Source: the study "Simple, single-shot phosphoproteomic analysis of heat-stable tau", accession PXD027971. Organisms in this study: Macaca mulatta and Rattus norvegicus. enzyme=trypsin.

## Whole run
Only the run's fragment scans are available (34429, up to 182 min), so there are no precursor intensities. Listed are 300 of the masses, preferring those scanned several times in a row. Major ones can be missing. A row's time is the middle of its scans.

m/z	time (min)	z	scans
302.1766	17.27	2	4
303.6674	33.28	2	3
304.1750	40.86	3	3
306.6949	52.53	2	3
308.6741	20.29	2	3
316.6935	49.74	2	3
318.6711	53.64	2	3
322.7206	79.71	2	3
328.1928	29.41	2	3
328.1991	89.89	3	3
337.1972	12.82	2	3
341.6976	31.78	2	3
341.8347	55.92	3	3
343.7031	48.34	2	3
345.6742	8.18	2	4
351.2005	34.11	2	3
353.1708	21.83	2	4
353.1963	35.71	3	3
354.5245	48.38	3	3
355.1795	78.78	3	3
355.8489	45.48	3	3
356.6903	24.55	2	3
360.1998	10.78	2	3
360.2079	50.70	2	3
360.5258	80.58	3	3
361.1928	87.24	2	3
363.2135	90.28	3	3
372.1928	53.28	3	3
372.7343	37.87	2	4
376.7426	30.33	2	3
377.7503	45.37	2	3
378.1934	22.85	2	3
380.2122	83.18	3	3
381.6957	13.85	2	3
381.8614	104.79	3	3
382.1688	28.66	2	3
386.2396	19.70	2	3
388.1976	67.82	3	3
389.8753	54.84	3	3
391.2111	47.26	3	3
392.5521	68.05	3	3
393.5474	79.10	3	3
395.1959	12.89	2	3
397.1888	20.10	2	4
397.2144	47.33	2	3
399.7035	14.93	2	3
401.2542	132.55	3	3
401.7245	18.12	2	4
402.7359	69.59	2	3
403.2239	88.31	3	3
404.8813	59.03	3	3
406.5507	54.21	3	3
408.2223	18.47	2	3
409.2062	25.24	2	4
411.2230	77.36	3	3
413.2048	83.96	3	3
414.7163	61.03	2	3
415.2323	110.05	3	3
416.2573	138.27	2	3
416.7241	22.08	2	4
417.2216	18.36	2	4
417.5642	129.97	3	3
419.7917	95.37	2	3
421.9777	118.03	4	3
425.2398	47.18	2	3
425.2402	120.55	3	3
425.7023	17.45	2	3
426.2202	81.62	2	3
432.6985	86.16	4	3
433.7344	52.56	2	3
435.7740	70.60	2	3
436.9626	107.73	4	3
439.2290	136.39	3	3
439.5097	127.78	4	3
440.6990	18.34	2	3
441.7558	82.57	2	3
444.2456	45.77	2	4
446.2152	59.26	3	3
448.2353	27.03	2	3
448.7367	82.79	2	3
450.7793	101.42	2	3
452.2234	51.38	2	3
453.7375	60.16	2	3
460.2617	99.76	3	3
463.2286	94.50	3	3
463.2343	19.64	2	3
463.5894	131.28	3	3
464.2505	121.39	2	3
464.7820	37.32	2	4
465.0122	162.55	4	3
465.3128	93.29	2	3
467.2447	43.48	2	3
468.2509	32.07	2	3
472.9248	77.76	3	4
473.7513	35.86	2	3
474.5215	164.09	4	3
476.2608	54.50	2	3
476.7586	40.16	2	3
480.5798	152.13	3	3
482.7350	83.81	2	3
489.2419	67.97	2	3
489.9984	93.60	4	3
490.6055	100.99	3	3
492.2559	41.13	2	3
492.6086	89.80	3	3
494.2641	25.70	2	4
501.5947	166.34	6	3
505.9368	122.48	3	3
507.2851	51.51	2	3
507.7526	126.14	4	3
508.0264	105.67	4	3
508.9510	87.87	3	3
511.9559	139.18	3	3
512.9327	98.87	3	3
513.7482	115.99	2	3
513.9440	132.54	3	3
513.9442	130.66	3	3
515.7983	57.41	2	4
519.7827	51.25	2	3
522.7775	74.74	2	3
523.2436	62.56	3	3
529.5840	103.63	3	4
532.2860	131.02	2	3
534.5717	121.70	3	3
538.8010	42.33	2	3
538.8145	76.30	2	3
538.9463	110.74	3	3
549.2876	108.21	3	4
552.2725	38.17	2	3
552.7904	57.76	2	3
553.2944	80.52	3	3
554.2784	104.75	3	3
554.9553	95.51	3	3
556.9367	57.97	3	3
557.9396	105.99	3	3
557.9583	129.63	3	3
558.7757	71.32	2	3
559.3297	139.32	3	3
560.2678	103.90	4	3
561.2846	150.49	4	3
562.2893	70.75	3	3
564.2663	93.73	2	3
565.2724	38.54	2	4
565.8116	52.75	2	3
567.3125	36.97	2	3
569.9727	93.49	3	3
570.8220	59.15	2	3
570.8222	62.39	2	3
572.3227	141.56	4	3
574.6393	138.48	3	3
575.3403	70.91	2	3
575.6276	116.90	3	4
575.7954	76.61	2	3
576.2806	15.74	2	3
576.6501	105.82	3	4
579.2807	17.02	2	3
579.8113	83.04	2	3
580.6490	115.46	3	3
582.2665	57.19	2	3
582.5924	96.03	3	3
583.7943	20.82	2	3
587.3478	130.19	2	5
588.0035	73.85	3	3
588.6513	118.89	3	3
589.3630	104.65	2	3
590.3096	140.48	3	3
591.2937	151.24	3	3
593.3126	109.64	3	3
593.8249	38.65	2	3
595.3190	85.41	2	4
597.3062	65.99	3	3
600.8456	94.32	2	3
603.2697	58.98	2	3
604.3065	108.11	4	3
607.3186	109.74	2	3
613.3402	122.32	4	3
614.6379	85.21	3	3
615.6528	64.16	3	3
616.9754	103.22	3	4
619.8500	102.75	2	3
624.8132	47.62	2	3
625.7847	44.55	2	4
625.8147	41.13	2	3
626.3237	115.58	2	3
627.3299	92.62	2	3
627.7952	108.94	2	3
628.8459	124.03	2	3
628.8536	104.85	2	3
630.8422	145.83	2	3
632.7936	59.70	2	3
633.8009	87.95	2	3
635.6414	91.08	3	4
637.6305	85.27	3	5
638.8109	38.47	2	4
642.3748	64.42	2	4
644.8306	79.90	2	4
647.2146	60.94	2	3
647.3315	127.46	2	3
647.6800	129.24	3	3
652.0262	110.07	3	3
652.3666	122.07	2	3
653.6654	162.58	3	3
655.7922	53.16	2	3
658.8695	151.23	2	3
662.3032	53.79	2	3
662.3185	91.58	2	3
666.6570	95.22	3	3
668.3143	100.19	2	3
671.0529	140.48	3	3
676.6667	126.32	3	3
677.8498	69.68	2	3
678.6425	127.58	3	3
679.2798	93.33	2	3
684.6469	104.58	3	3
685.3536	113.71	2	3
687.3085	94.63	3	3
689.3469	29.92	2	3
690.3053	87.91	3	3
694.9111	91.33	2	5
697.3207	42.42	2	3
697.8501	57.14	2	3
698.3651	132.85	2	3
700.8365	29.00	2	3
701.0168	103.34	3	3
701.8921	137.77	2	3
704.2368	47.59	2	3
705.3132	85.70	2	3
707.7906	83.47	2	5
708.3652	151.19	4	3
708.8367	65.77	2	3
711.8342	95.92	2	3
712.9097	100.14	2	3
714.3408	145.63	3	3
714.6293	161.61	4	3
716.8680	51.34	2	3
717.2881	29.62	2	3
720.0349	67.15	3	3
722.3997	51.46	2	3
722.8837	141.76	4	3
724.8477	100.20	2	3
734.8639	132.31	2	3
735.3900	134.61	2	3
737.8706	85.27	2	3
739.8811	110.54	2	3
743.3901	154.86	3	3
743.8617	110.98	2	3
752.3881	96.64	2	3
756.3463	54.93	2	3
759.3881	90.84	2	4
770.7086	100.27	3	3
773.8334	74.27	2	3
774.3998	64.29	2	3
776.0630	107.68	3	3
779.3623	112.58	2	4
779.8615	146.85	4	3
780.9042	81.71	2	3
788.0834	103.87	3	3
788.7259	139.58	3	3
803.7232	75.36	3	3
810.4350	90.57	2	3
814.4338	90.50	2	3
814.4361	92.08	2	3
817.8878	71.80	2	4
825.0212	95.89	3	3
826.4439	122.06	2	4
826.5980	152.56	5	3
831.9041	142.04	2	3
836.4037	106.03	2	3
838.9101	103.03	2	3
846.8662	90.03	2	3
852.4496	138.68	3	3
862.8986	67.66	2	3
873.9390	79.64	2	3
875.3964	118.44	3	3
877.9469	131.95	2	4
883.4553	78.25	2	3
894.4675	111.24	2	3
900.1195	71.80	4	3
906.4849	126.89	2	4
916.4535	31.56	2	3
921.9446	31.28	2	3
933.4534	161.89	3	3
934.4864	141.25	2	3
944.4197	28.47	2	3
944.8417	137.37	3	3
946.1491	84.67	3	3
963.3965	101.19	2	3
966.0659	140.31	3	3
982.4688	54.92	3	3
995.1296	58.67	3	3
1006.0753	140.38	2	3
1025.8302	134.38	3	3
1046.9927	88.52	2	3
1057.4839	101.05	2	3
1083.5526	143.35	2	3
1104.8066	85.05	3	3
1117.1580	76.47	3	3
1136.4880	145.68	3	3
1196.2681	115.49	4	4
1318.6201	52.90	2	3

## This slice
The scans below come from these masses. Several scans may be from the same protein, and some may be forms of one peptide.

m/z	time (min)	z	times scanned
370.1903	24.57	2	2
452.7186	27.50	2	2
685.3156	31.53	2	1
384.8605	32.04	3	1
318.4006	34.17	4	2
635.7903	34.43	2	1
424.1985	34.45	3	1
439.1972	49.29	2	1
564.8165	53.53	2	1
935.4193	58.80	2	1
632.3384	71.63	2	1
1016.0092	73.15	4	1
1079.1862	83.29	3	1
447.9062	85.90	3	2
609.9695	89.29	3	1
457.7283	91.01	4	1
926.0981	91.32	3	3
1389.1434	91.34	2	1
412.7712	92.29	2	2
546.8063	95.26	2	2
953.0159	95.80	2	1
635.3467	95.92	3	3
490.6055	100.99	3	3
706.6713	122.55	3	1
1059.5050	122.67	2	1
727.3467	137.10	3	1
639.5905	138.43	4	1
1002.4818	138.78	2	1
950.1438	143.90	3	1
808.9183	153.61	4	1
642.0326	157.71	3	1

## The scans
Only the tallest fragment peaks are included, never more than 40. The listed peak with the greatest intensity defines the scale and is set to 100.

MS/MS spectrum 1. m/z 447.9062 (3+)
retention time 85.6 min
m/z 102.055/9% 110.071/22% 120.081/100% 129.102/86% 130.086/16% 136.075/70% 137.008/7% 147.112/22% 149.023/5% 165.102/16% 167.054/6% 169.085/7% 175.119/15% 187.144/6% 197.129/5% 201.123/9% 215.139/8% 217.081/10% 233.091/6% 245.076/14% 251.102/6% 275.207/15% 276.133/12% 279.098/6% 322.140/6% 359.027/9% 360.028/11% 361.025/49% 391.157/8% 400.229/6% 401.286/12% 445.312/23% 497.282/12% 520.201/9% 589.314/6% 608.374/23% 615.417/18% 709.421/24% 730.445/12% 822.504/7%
Annotated peaks:
102.055 Imm-E
120.081 Imm-F
129.102 y1-H2O
130.086 y1-NH3
136.075 Imm-Y
147.112 y1
187.144 int(IT-CO)
197.129 int(IT-H2O)
215.139 int(IT)
217.081 int(DE-CO)
245.076 int(DE)
275.207 y2
276.133 b2
322.140 int(TYG)
391.157 b3
445.312 y4
520.201 b4
608.374 y5
709.421 y6
822.504 y7
First choice: FQDEITYGLKK - high, 99%
Protein: Bassoon presynaptic cytomatrix protein (BSN, F7G7A7)

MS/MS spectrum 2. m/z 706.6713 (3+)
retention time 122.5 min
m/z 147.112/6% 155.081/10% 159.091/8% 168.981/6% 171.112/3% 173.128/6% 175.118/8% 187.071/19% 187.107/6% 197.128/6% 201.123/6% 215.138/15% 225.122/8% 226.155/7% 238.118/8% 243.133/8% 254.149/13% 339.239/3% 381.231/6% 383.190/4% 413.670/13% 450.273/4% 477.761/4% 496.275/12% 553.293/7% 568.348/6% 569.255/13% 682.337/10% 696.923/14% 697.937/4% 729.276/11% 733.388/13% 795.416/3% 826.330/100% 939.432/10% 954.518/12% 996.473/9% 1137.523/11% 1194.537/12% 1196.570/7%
Annotated peaks:
155.081 int(PG)
171.112 int(LG)
175.118 y1
187.071 int(GE)
215.138 a2
225.122 b2-H2O
243.133 b2
254.149 int(PGV)
383.190 int(EPGV)
413.670 y6^2+
496.275 int(PGVLE)
553.293 int(PGVLEG)
569.255 y4
682.337 b7
729.276 y5
795.416 b8
826.330 y6
1137.523 y9
1194.537 y10
First choice: ELGEPGVLEGPTLPC[+57.0215]C[+57.0215]YAR - high, 99%
Protein: Bassoon presynaptic cytomatrix protein (BSN, F7G7A7)

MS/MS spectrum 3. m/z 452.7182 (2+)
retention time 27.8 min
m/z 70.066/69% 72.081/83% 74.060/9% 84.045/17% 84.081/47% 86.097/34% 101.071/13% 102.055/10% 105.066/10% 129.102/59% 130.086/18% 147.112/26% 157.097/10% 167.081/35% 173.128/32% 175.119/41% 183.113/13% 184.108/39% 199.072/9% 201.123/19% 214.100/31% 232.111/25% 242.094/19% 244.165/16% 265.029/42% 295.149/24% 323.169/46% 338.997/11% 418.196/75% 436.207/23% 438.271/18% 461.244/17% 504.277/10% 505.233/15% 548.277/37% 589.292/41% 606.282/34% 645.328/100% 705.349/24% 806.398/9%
Annotated peaks:
70.066 Imm-P
84.045 Imm-Q-NH3
101.071 a1
175.119 y1
232.111 a2
242.094 b2-H2O
323.169 y7^2+
461.244 y5
548.277 y6
645.328 y7
First choice: QMPSGAASR - high, 99%
Protein: Bassoon presynaptic cytomatrix protein (BSN, F7G7A7)
Probably mixed in: VTVTSEGGR, 2+, precursor 453.24. Ions: b2 201.123, y5 505.233, y6 606.282, y7 705.349, y8 806.398

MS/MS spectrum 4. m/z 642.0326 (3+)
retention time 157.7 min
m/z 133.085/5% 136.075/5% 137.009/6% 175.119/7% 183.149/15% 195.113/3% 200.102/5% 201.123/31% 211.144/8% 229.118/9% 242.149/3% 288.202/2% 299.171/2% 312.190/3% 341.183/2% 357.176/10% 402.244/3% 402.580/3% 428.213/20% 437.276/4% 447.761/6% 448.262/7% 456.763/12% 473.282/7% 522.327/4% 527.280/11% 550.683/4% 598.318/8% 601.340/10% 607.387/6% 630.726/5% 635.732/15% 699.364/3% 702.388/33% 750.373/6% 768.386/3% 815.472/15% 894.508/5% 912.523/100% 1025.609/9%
Annotated peaks:
175.119 y1
183.149 int(LP-CO)
200.102 int(QA)
201.123 a2
211.144 int(LP)
229.118 b2
242.149 int(IQ)
288.202 y2
299.171 int(QAV)
312.190 int(PLT)
357.176 b3
402.244 y3
428.213 b4
447.761 y8-H2O^2+
456.763 y8^2+
473.282 y4
527.280 b5
598.318 b6
601.340 y5
699.364 b7
702.388 y6
768.386 b8-H2O
815.472 y7
894.508 y8-H2O
912.523 y8
1025.609 y9
First choice: DIQAVATSLLPLTQANLR - high, 99%
Protein: Shiftless antiviral inhibitor of ribosomal frameshifting protein homolog (Shfl, Q5RJN4, Rattus norvegicus)

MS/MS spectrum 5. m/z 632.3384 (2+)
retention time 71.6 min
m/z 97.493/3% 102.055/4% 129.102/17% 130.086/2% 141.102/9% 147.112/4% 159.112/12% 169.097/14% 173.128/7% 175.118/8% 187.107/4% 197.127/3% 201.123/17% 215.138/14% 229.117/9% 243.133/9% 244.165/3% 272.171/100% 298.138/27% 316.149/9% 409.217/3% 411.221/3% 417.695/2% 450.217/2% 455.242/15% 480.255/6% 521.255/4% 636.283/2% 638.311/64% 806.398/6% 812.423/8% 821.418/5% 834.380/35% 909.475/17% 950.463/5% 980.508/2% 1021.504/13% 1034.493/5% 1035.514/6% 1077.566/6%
Annotated peaks:
102.055 Imm-E
129.102 y1-H2O
130.086 y1-NH3
147.112 y1
244.165 y2
455.242 y8^2+
821.418 y7-NH3
909.475 y8
First choice: KEPAKVS[+79.9663]ISPK - very low, 30%; alternatively KEPAKVSIS[+79.9663]PK - very low, 15%
The fragments leave the site open.
Protein: RCG34272, isoform CRA_a (rCG_34272, A6HKY2, Rattus norvegicus), if the peptide is right
Probably mixed in: DLSIPTDASSEK, 2+, precursor 631.81. Ions: b2 229.117, b3 316.149, y4 450.217, y5 521.255, y6 636.283, y8 834.380

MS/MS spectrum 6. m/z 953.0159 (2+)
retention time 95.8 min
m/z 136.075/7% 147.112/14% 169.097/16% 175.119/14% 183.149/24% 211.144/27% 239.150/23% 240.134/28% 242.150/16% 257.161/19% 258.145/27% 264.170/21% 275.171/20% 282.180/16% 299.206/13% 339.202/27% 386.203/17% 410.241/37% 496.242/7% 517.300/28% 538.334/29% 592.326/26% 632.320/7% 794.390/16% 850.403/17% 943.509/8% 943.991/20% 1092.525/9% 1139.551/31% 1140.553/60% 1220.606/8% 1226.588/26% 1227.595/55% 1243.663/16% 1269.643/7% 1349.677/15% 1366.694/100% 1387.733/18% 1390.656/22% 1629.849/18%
Annotated peaks:
147.112 y1
169.097 b2
183.149 int(PL-CO)
211.144 int(PL)
242.150 int(LQ)
257.161 y2-H2O
258.145 y2-NH3
264.170 b3-H2O
275.171 y2
282.180 b3
339.202 int(PLQ)
386.203 y3-H2O
410.241 b4
517.300 y4
538.334 b5
592.326 b11-H2O^2+
632.320 y5
943.509 precursor-H2O^2+
943.991 precursor-NH3^2+
1269.643 y11
1349.677 y12-NH3
1366.694 y12
1387.733 b13
1629.849 b15
First choice: APLQKPHQTSLADLEQK via the M+1 peak - high, 99%
Protein: Bassoon presynaptic cytomatrix protein (BSN, F7G7A7)

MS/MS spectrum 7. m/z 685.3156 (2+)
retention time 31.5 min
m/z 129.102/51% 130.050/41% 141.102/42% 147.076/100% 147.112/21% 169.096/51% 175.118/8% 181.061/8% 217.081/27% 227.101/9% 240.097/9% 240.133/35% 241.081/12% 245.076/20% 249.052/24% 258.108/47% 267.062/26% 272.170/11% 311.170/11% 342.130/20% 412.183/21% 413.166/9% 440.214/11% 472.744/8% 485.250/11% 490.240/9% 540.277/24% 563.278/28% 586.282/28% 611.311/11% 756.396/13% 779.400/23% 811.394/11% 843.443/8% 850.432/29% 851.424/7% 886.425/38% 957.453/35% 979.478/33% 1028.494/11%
Annotated peaks:
130.050 y1-NH3
141.102 int(PA-CO)
147.076 y1
169.096 int(PA)
217.081 a2
227.101 int(EP)
240.133 int(PAA)
245.076 b2
258.108 y2-H2O
311.170 int(PAAA)
342.130 b3
412.183 int(PAAGD)
413.166 b4
440.214 int(PAAAE)
540.277 int(PAAGDK)
563.278 y12^2+
586.282 y6
811.394 y8-H2O
886.425 y9
957.453 y10
1028.494 y11
First choice: DEPAAGDKPAAAEQ - fairly high, 90%
Protein: Coiled-coil domain containing 32 (CCDC32, A0A1D5QJD9)

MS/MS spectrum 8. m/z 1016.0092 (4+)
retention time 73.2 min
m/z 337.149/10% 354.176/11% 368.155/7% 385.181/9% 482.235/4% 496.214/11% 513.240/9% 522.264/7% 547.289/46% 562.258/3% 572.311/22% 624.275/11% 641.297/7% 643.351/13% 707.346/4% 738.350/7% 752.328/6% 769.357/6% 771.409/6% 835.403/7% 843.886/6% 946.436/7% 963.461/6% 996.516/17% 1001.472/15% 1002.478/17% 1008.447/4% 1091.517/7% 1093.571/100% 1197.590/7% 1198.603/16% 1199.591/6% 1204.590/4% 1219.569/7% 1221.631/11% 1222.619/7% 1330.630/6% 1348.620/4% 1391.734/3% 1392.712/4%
Annotated peaks:
354.176 int(QPQ)
385.181 int(QQQ)
482.235 int(QPQQ)
513.240 int(QQQQ)
522.264 int(PPQQA)
547.289 y10^2+
562.258 b5-NH3
572.311 y5
643.351 y6
707.346 b6
738.350 int(PQQQQQ)
771.409 y7
835.403 b7
946.436 b8-NH3
963.461 b8
996.516 y9
1091.517 b9
1093.571 y10
1219.569 b10
1221.631 y11
1391.734 y13
First choice: PQPQQQQQQQQQQQQQQQQQGLGLQPPQQAPTQAR - fairly high, 90%
Protein: Bassoon presynaptic cytomatrix protein (BSN, F7G7A7)

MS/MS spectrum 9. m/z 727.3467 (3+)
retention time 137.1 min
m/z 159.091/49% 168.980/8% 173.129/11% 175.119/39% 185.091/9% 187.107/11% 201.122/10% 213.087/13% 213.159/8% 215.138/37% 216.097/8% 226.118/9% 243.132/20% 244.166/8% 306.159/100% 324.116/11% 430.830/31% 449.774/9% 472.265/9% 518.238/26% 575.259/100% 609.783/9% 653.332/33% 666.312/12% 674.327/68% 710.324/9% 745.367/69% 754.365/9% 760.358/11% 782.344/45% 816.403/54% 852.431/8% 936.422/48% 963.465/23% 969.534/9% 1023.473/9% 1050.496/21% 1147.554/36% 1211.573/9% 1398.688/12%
Annotated peaks:
159.091 Imm-W
175.119 y1
185.091 int(PS)
213.087 int(PD)
215.138 a2
243.132 b2
306.159 y2
518.238 y4
575.259 y5
674.327 y6
745.367 y7
782.344 b6
816.403 y8
936.422 b8
963.465 y9
1050.496 y10
1147.554 y11
1398.688 y14
First choice: IETDHWPGPPSFAAVGPDMR - high, 99%
Protein: Actin binding LIM protein 1 (ABLIM1, F6YH36)

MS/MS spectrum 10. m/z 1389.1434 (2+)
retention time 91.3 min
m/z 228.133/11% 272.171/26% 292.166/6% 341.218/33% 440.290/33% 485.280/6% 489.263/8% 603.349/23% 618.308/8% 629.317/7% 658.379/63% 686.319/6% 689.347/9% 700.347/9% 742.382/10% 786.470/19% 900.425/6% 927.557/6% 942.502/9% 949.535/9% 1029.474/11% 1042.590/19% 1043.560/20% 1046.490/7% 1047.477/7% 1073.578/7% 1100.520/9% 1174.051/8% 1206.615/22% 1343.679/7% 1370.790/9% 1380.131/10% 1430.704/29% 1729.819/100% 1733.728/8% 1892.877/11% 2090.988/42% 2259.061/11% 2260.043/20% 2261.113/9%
Annotated peaks:
272.171 y2
485.280 y4
686.319 b8
742.382 y6
942.502 y8
1029.474 b11-H2O
1043.560 y9
1047.477 b11
1206.615 y10
1343.679 y11
1380.131 precursor-NH3^2+
1430.704 y12
1729.819 y15
1733.728 b17
1892.877 y16
2090.988 y18
2259.061 y20
First choice: GSASQSPAPTYPSDSHYTSLEQNVPR via the M+1 peak - fairly high, 90%
Protein: Bassoon presynaptic cytomatrix protein (BSN, F7G7A7)

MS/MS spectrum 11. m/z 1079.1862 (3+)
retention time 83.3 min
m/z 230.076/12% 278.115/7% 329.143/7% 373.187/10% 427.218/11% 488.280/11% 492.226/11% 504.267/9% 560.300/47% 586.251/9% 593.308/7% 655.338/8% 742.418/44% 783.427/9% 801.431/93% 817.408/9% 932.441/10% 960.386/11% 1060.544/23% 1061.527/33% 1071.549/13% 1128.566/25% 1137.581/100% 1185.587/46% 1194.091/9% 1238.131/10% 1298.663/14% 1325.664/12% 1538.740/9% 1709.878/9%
Annotated peaks:
230.076 b3
329.143 b4
586.251 b7
742.418 y7
817.408 y17-H2O^2+
960.386 b11
1128.566 y24-H2O^2+
1137.581 y24^2+
1538.740 y16
First choice: DGGVAGESSAEPPQSGVGISTAGGQASHPQTLGAR via the M+2 peak - low, 60%
Protein: non-specific serine/threonine protein kinase (WNK2, F6RC61), if the peptide is right

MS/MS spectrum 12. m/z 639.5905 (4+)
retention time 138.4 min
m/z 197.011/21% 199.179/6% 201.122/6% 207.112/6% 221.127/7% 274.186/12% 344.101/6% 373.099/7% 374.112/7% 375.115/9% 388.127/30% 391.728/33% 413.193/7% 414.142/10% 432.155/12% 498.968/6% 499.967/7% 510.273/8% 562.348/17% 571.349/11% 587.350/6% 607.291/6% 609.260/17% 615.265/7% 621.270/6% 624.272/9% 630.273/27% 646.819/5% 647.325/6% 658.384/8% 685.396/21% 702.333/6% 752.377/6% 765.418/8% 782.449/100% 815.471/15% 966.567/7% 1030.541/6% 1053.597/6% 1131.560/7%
Annotated peaks:
201.122 int(SL)
207.112 a2
274.186 y2
391.728 y7^2+
685.396 y6
702.333 b13^2+
765.418 y7-NH3
782.449 y7
966.567 y9
1053.597 y10
1131.560 b10
First choice: FSLYQHQGGLGSQVSALPPNSLVR - fairly high, 90%
Protein: Bassoon presynaptic cytomatrix protein (BSN, F7G7A7)

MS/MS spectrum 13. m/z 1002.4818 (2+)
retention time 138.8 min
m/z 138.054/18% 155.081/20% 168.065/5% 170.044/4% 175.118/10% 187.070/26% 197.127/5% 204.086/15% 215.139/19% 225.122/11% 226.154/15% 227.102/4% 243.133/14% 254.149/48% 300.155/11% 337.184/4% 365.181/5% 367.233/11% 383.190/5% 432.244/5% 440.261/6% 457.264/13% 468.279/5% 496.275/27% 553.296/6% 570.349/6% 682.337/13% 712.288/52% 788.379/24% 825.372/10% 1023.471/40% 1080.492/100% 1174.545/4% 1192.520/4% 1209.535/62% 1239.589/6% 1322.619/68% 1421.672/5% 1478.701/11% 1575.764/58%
Relative to scan 2, the neutral mass is about 114.04 Da lighter. Recurring here: that scan's b2, b7 and y1. Moved by the same mass: scan 2's y6 to 712.288, y9 to 1023.471, y10 to 1080.492.
Annotated peaks:
155.081 int(PG)
175.118 y1
187.070 int(GE)
215.139 a2
225.122 b2-H2O
227.102 int(EP)
243.133 b2
254.149 int(PGV)
300.155 b3
367.233 int(PGVL)
383.190 int(EPGV)
496.275 int(PGVLE)
553.296 int(PGVLEG)
682.337 b7
712.288 y6
788.379 y15^2+
825.372 y7
1023.471 y9
1080.492 y10
1209.535 y11
1322.619 y12
1478.701 y14
1575.764 y15
First choice: ELGEPGVLEGPTLPCCYAR - high, 99%
Protein: Bassoon presynaptic cytomatrix protein (BSN, F7G7A7)

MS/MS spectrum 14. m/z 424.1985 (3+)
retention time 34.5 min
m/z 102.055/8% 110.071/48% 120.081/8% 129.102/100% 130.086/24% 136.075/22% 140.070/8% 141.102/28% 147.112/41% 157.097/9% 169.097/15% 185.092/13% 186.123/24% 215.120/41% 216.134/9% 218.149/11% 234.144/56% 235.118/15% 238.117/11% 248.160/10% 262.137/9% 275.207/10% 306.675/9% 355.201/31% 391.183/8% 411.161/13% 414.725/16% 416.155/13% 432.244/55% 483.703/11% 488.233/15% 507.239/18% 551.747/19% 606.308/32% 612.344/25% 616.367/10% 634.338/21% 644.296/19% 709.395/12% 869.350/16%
Annotated peaks:
110.071 Imm-H
129.102 y1-H2O
130.086 y1-NH3
136.075 Imm-Y
141.102 a2
147.112 y1
169.097 b2
216.134 y2-H2O
234.144 y2
238.117 b3-H2O
391.183 y7^2+
411.161 int(HASD)
507.239 y5
551.747 y10^2+
644.296 y6
First choice: APSAYHHASDSK - high, 99%
Protein: Bassoon presynaptic cytomatrix protein (BSN, F7G7A7)

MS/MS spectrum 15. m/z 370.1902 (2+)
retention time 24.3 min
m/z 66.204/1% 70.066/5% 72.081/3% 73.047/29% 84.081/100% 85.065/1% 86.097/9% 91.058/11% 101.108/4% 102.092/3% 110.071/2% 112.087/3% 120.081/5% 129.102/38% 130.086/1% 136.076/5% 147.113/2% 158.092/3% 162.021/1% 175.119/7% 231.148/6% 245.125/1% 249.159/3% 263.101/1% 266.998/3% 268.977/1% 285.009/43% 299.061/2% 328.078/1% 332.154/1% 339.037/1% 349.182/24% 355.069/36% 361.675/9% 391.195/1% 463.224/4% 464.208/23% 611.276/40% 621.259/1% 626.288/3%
Annotated peaks:
86.097 Imm-L/I
112.087 Imm-R-NH3
136.076 Imm-Y
158.092 y1-NH3
175.119 y1
245.125 y2-NH3
249.159 a2
332.154 y3-NH3
349.182 y3
361.675 precursor-NH3^2+
391.195 b4
463.224 y5
626.288 y6
First choice: IYGGSSR - fairly high, 90%
Protein: Bassoon presynaptic cytomatrix protein (BSN, F7G7A7)

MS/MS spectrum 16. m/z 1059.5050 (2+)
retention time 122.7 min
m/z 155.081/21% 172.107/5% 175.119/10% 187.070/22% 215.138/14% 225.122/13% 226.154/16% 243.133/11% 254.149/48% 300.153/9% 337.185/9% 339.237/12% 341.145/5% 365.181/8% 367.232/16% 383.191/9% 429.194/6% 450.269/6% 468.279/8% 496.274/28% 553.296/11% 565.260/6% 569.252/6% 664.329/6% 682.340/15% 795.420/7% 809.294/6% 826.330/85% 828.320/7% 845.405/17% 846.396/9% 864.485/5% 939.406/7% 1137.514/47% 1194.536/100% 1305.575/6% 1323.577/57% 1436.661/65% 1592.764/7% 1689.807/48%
Same neutral mass as scan 2, at another charge and at about the same time. Shared peaks include that scan's b2, b7, b8, y1, y4, y6, y9 and y10.
Annotated peaks:
155.081 int(PG)
175.119 y1
187.070 int(GE)
215.138 a2
225.122 b2-H2O
243.133 b2
254.149 int(PGV)
300.153 b3
341.145 int(GEPG)
367.232 int(PGVL)
383.191 int(EPGV)
429.194 b4
496.274 int(PGVLE)
553.296 int(PGVLEG)
565.260 b6-H2O
569.252 y4
664.329 b7-H2O
682.340 b7
795.420 b8
826.330 y6
845.405 y15^2+
939.406 y7
1137.514 y9
1194.536 y10
1305.575 y11-H2O
1323.577 y11
1436.661 y12
1592.764 y14
1689.807 y15
First choice: ELGEPGVLEGPTLPC[+57.0215]C[+57.0215]YAR - high, 99%
Protein: Bassoon presynaptic cytomatrix protein (BSN, F7G7A7)

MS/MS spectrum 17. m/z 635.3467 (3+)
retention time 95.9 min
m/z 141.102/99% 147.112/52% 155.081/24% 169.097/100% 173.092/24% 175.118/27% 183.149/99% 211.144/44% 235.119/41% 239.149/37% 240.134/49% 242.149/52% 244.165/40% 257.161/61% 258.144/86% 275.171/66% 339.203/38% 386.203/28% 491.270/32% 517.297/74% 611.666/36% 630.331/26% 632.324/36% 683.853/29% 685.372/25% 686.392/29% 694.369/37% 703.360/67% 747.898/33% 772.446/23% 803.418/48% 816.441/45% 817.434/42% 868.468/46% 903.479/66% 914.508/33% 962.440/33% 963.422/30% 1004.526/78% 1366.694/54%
Annotated peaks:
141.102 a2
147.112 y1
169.097 b2
183.149 int(PL-CO)
211.144 int(PL)
235.119 int(PH)
242.149 int(LQ)
257.161 y2-H2O
258.144 y2-NH3
275.171 y2
339.203 int(PLQ)
386.203 y3-H2O
491.270 int(QKPH)
517.297 y4
611.666 y16^3+
632.324 y5
683.853 y12^2+
694.369 b13^2+
703.360 y6
747.898 y13^2+
772.446 b7
803.418 y14-NH3^2+
816.441 y7
868.468 y15^2+
903.479 y8
1004.526 y9
1366.694 y12
First choice: APLQKPHQTSLADLEQK - high, 99%
Protein: Bassoon presynaptic cytomatrix protein (BSN, F7G7A7)

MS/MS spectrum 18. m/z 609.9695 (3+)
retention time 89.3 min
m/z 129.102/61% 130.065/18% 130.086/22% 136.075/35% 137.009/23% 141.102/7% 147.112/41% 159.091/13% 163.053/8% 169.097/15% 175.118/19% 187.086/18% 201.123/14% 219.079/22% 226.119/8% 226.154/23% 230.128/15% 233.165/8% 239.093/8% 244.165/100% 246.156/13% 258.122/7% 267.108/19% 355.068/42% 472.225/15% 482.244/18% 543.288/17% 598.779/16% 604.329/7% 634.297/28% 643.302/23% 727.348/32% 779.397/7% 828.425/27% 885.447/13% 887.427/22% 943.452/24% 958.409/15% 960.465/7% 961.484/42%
Annotated peaks:
129.102 y1-H2O
130.086 y1-NH3
141.102 int(AP-CO)
147.112 y1
169.097 int(AP)
226.119 int(QP)
226.154 y2-H2O
244.165 y2
267.108 b2
472.225 b8^2+
598.779 b11-H2O^2+
634.297 b12-H2O^2+
643.302 b12^2+
727.348 b14^2+
885.447 y9
943.452 b8
First choice: HEARPHSQPSSAPAMPK - fairly high, 90%
Protein: Bassoon presynaptic cytomatrix protein (BSN, F7G7A7)

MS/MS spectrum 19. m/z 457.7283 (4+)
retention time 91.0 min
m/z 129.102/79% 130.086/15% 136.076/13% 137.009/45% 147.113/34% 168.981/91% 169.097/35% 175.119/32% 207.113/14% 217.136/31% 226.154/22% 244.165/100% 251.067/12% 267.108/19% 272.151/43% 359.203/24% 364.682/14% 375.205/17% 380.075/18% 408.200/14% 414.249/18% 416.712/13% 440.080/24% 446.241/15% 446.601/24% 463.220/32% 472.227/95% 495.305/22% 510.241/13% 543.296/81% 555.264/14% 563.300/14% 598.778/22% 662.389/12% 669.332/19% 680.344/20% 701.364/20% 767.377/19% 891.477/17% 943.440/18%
The same neutral mass as scan 18, at another charge, but 2 min later. Recurring here: that scan's b2, b8, b8^2+, y1 and y2.
Annotated peaks:
129.102 y1-H2O
130.086 y1-NH3
147.113 y1
169.097 int(AP)
226.154 y2-H2O
244.165 y2
267.108 b2
272.151 y5^2+
364.682 b6^2+
375.205 y3
408.200 b7^2+
446.241 y4
463.220 b8-H2O^2+
472.227 b8^2+
543.296 y5
555.264 b10-H2O^2+
598.778 b11-H2O^2+
701.364 y7
943.440 b8
First choice: HEARPHSQPSSAPAMPK - high, 99%
Protein: Bassoon presynaptic cytomatrix protein (BSN, F7G7A7)

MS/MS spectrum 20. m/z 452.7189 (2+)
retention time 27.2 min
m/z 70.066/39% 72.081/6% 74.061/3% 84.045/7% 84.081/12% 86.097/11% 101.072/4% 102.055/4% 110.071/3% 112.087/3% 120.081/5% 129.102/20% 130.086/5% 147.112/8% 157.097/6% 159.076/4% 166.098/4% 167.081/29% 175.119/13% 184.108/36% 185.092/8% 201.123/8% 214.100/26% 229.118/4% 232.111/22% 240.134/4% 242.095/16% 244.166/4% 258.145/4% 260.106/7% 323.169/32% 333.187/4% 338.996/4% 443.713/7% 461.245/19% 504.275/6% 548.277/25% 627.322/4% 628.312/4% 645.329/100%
Same precursor as scan 3. Shared peaks include scan 3's y1, y5, y6, y7 and y7^2+.
Annotated peaks:
70.066 Imm-P
84.045 Imm-Q-NH3
101.072 a1
112.087 Imm-R-NH3
157.097 int(PS-CO)
159.076 int(AS)
167.081 int(PS-H2O)
175.119 y1
185.092 int(PS)
232.111 a2
242.095 b2-H2O
260.106 b2
323.169 y7^2+
333.187 y3
443.713 precursor-H2O^2+
461.245 y5
548.277 y6
627.322 y7-H2O
645.329 y7
First choice: QMPSGAASR - high, 99%
Protein: Bassoon presynaptic cytomatrix protein (BSN, F7G7A7)

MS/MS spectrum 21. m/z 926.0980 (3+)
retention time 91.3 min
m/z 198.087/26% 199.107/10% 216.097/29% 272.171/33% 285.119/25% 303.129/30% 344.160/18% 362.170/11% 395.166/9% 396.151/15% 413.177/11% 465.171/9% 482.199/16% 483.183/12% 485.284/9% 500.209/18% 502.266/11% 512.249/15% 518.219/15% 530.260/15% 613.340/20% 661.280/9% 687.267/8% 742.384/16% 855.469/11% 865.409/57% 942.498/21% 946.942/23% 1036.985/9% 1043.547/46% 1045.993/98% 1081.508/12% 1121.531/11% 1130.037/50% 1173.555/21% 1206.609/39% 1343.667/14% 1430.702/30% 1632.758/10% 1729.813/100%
Annotated peaks:
198.087 b3-H2O
199.107 int(PT)
216.097 b3
272.171 y2
285.119 b4-H2O
303.129 b4
344.160 int(PTY-H2O)
362.170 int(PTY)
413.177 b5-H2O
485.284 y4
500.209 b6-H2O
518.219 b6
530.260 int(PAPTY)
613.340 y5
661.280 int(PTYPSD)
687.267 int(PSDSHY)
742.384 y6
855.469 y7
865.409 y15^2+
942.498 y8
946.942 y16^2+
1036.985 y18-H2O^2+
1043.547 y9
1045.993 y18^2+
1081.508 y19^2+
1121.531 y20-NH3^2+
1130.037 y20^2+
1173.555 y21^2+
1206.609 y10
1343.667 y11
1430.702 y12
1632.758 y14
1729.813 y15
First choice: GSASQSPAPTYPSDSHYTSLEQNVPR - high, 99%
Protein: Bassoon presynaptic cytomatrix protein (BSN, F7G7A7)

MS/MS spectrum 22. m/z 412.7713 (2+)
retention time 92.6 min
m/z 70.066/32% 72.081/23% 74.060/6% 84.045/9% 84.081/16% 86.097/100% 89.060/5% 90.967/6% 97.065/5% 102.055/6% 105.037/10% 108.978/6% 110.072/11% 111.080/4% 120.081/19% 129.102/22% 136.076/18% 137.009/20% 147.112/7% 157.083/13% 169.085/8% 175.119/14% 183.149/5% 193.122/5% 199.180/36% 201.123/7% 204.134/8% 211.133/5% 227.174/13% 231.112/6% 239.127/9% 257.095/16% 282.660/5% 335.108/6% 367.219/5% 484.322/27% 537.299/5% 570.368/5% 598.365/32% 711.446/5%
Annotated peaks:
70.066 Imm-P
72.081 Imm-V
86.097 Imm-L/I
175.119 y1
199.180 a2
227.174 b2
484.322 y4
598.365 y5
711.446 y6
First choice: LLNPLVR - high, 98%
Protein: non-specific serine/threonine protein kinase (WNK2, F6RC61)

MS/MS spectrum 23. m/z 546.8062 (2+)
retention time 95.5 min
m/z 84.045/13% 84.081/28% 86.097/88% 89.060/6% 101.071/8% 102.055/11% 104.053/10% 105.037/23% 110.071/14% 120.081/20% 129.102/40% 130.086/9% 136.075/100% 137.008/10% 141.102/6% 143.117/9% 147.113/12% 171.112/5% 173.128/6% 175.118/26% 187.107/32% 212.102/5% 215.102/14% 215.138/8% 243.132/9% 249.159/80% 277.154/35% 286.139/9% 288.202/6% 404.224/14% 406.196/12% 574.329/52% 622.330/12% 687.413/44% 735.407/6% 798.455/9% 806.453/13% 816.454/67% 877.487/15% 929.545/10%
Annotated peaks:
84.045 Imm-E-H2O
86.097 Imm-L/I
101.071 Imm-Q
102.055 Imm-E
136.075 Imm-Y
143.117 int(LG-CO)
171.112 int(LG)
175.118 y1
215.138 int(IT)
243.132 int(LE)
249.159 a2
277.154 b2
404.224 y3
406.196 b3
574.329 y5
687.413 y6
816.454 y7
929.545 y8
First choice: YLELGITQR - high, 99%
Protein: Bassoon presynaptic cytomatrix protein (BSN, F7G7A7)

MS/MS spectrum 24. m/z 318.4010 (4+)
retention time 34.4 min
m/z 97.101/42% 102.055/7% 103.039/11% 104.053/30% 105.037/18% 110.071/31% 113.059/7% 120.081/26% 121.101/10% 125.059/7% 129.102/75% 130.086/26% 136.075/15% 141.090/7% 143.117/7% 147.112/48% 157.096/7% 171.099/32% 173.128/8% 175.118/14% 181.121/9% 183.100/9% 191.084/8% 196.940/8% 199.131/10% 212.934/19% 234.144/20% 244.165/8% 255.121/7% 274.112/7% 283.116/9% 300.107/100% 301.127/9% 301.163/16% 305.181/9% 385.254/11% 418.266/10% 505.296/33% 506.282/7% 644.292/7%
The same neutral mass as scan 14, at another charge and at about the same time. Shared peaks include scan 14's y1, y2 and y6.
Annotated peaks:
110.071 Imm-H
129.102 y1-H2O
130.086 y1-NH3
136.075 Imm-Y
147.112 y1
234.144 y2
644.292 y6
First choice: APSAYHHASDSK - fairly high, 90%
Protein: Bassoon presynaptic cytomatrix protein (BSN, F7G7A7)

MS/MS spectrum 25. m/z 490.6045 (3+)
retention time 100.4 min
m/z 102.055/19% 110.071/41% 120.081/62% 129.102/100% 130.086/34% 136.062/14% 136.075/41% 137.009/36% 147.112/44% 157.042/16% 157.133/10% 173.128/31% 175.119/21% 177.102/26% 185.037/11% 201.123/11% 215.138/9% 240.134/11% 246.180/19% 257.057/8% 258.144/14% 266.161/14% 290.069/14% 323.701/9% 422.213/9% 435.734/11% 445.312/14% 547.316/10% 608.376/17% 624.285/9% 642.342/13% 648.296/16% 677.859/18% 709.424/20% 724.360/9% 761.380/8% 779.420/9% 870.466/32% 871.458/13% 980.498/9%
Compared with scan 1, this peptide measures about 128.09 Da heavier. Recurring here: that scan's y1, y4, y5 and y6. Shifted by that mass: scan 1's b4 to 648.296 (b5 here).
Annotated peaks:
102.055 Imm-E
120.081 Imm-F
129.102 y1-H2O
130.086 y1-NH3
136.075 Imm-Y
147.112 y1
445.312 y4
608.376 y5
648.296 b5
709.424 y6
761.380 b6
First choice: KFQDEITYGLKK - fairly high, 90%
Protein: Bassoon presynaptic cytomatrix protein (BSN, F7G7A7)

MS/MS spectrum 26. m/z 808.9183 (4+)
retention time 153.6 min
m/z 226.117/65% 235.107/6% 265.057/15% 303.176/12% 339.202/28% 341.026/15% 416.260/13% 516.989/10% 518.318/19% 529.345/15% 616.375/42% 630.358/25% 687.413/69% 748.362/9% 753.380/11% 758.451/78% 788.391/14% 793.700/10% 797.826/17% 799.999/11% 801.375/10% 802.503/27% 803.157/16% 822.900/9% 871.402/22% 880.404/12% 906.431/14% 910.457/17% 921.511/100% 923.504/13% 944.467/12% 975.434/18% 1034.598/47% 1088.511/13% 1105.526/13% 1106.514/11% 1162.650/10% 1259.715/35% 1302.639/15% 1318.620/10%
Annotated peaks:
226.117 int(PQ)
235.107 int(YA)
265.057 int(PS[+79.9663])
303.176 y2
339.202 int(PQL)
416.260 y3
529.345 y4
616.375 y5
630.358 y11^2+
687.413 y6
758.451 y7
921.511 y8
1034.598 y9
1162.650 y10
1259.715 y11
First choice: TLPS[+79.9663]PPPEEAHLPLAGQASPQLYAASLLQR - low, 60%; alternatively TLPSPPPEEAHLPLAGQAS[+79.9663]PQLYAASLLQR - very low, 25%; alternatively T[+79.9663]LPSPPPEEAHLPLAGQASPQLYAASLLQR - very low, 5%
The fragments leave the site open.
Protein: Bassoon presynaptic cytomatrix protein (BSN, F7G7A7)

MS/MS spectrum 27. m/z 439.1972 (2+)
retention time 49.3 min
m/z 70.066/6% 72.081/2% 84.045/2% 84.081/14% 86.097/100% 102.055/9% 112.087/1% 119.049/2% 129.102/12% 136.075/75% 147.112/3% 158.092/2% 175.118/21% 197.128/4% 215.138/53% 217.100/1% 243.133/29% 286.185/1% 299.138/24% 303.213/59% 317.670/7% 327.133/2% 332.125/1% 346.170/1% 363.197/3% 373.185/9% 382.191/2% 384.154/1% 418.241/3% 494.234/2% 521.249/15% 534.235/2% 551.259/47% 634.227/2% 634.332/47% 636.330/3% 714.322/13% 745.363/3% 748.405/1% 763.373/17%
Annotated peaks:
112.087 Imm-R-NH3
136.075 Imm-Y
158.092 y1-NH3
175.118 y1
299.138 a2
327.133 b2
346.170 y3-NH3
363.197 y3
384.154 b3
494.234 y4
534.235 y5-NH3
551.259 y5
714.322 y6
First choice: YYGMSTR - high, 99%
Protein: Bassoon presynaptic cytomatrix protein (BSN, F7G7A7)

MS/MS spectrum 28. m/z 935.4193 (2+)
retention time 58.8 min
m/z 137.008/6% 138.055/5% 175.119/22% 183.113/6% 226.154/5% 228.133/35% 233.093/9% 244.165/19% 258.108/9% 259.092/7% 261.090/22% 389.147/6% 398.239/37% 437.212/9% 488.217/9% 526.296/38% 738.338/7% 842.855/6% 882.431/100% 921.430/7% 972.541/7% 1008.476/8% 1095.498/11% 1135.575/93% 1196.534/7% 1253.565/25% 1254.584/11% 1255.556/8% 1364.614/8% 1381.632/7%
Annotated peaks:
226.154 y2-H2O
228.133 b3
244.165 y2
389.147 int(MEQ)
488.217 b5
921.430 y9
1008.476 y10
1095.498 y11
1196.534 y12
1253.565 y13
1364.614 y14-NH3
1381.632 y14
First choice: GAVMEQGTSSSMTAEASPK via the M+1 peak - fairly high, 90%
Protein: non-specific serine/threonine protein kinase (WNK2, F6RC61)

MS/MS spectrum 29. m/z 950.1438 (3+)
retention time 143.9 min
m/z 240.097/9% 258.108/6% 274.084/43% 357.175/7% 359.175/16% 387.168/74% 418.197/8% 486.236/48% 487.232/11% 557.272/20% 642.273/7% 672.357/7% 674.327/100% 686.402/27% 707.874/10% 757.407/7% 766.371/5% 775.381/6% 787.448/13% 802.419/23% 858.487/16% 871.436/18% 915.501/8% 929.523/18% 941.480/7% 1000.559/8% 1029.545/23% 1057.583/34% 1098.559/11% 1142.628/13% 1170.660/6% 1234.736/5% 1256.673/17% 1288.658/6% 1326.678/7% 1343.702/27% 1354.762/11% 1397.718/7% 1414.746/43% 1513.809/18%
Annotated peaks:
240.097 b2-H2O
258.108 b2
357.175 b3
486.236 b4-H2O
686.402 y6
766.371 b6
787.448 y7
858.487 y8
929.523 y9
941.480 y20-NH3^2+
1000.559 y10
1057.583 y11
1170.660 y12
1354.762 y14
First choice: QEVFVYSPSPSGESPSLGAAATPIIMGR - fairly high, 90%
Protein: RAP1 GTPase activating protein 2 (RAP1GAP2, A0A5F8ARQ0)

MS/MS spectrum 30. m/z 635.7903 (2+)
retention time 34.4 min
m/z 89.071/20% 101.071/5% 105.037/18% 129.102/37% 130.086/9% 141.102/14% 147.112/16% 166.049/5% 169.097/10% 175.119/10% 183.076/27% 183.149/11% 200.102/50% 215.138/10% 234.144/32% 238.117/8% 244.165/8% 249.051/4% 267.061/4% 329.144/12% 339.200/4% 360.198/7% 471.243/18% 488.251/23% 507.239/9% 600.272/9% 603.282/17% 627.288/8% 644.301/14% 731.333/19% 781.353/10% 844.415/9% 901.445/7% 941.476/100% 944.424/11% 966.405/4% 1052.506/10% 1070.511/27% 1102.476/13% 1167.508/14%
Same neutral mass as scan 14, at another charge and at about the same time. Shared peaks include scan 14's b2, y1, y2, y5 and y6.
Annotated peaks:
129.102 y1-H2O
130.086 y1-NH3
141.102 a2
147.112 y1
169.097 b2
234.144 y2
238.117 b3-H2O
507.239 y5
600.272 y11^2+
627.288 b6
644.301 y6
781.353 y7
944.424 y8
1102.476 y10
First choice: APSAYHHASDSK - fairly high, 90%
Protein: Bassoon presynaptic cytomatrix protein (BSN, F7G7A7)
Probably mixed in: AQEPLQDQGQR, 2+, precursor 635.31. Ions: y1 175.119, b2 200.102, b3 329.144, y3 360.198, y5 603.282, y8 941.476, y9 1070.511

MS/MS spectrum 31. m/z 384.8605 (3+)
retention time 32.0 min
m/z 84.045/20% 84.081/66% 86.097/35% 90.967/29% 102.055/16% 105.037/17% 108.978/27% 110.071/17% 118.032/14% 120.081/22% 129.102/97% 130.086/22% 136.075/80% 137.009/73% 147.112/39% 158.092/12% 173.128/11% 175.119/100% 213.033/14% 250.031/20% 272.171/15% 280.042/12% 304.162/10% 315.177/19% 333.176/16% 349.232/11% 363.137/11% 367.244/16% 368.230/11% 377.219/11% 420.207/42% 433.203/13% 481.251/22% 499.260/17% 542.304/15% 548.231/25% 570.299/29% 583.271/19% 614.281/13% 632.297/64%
Annotated peaks:
84.045 Imm-E-H2O
84.081 Imm-K-NH3
102.055 Imm-E
129.102 y1-H2O
130.086 y1-NH3
136.075 Imm-Y
147.112 y1
158.092 b3^2+
315.177 b3
333.176 y3
420.207 y4
481.251 b5-H2O
499.260 b5
542.304 a6
570.299 b6
583.271 y5
First choice: SRAPSAYSGEK - high, 99%
Protein: Bassoon presynaptic cytomatrix protein (BSN, F7G7A7)

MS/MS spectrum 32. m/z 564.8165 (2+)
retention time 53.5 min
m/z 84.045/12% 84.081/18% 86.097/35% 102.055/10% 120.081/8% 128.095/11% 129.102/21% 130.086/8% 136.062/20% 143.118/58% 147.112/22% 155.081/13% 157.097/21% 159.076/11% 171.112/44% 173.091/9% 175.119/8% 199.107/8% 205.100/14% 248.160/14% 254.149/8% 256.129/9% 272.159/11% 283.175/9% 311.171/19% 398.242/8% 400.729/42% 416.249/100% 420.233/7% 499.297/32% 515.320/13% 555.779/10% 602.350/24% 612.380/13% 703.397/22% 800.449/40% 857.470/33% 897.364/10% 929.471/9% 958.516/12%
Annotated peaks:
84.081 Imm-K-NH3
86.097 Imm-L/I
129.102 y1-H2O
130.086 y1-NH3
143.118 a2
147.112 y1
155.081 int(GP)
159.076 int(TG)
171.112 b2
173.091 int(AT)
199.107 int(PT)
248.160 y2
254.149 b3-H2O
256.129 int(TGP)
272.159 b3
311.171 b4-H2O
398.242 y4-H2O
400.729 y8^2+
416.249 y4
420.233 y9-H2O^2+
515.320 y5
602.350 y6
703.397 y7
800.449 y8
857.470 y9
958.516 y10
First choice: GLTGPTSVPATK - high, 99%
Protein: Bassoon presynaptic cytomatrix protein (BSN, F7G7A7)

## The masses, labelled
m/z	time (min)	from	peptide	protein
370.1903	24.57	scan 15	IYGGSSR	BSN
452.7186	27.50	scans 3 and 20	QMPSGAASR	BSN
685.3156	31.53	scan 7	DEPAAGDKPAAAEQ	CCDC32
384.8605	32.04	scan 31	SRAPSAYSGEK	BSN
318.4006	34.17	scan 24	APSAYHHASDSK	BSN
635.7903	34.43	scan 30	APSAYHHASDSK	BSN
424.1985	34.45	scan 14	APSAYHHASDSK	BSN
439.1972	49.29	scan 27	YYGMSTR	BSN
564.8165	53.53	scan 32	GLTGPTSVPATK	BSN
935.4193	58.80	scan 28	GAVMEQGTSSSMTAEASPK via the M+1 peak	WNK2
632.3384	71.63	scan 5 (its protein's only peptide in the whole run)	KEPAKVS[+79.9663]ISPK (only a guess)	RCG34272, isoform CRA_a (A6HKY2), if the peptide is right (rests on one peptide)
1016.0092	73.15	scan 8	PQPQQQQQQQQQQQQQQQQQGLGLQPPQQAPTQAR	BSN
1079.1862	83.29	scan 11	DGGVAGESSAEPPQSGVGISTAGGQASHPQTLGAR via the M+2 peak (uncertain)	WNK2, if the peptide is right
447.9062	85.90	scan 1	FQDEITYGLKK	BSN
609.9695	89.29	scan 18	HEARPHSQPSSAPAMPK	BSN
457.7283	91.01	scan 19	HEARPHSQPSSAPAMPK	BSN
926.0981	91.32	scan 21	GSASQSPAPTYPSDSHYTSLEQNVPR	BSN
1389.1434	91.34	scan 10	GSASQSPAPTYPSDSHYTSLEQNVPR via the M+1 peak	BSN
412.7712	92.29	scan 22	LLNPLVR	WNK2
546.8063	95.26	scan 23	YLELGITQR	BSN
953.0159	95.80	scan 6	APLQKPHQTSLADLEQK via the M+1 peak	BSN
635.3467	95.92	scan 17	APLQKPHQTSLADLEQK	BSN
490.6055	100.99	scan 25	KFQDEITYGLKK	BSN
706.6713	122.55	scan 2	ELGEPGVLEGPTLPC[+57.0215]C[+57.0215]YAR	BSN
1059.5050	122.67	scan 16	ELGEPGVLEGPTLPC[+57.0215]C[+57.0215]YAR	BSN
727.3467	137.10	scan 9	IETDHWPGPPSFAAVGPDMR	ABLIM1
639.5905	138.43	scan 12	FSLYQHQGGLGSQVSALPPNSLVR	BSN
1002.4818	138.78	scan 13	ELGEPGVLEGPTLPCCYAR	BSN
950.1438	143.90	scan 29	QEVFVYSPSPSGESPSLGAAATPIIMGR	RAP1GAP2
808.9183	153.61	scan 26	TLPS[+79.9663]PPPEEAHLPLAGQASPQLYAASLLQR (site uncertain)	BSN
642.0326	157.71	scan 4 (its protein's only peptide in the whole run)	DIQAVATSLLPLTQANLR	Shfl (rests on one peptide)

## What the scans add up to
- Scans 1, 2, 3, 6, 8, 10, 12, 13, 14, 15, 16, 17, 18, 19, 20, 21, 23, 24, 25, 26, 27, 30, 31 and 32: 16 peptides of Bassoon presynaptic cytomatrix protein (BSN, F7G7A7). These scans cover residues 2650-2673, 2678-2719, 2760-2768, 2922-2938, 2986-3011, 3050-3068, 3185-3196, 3204-3210, 3219-3236, 3461-3477, 3495-3506, 3550-3558 and 3560-3594 of its 3722 residues.
- Scans 22 and 28: 2 peptides of non-specific serine/threonine protein kinase (WNK2, F6RC61). These scans cover residues 1646-1664 and 1974-1980 of its 2275 residues. Scan 11 may belong here too.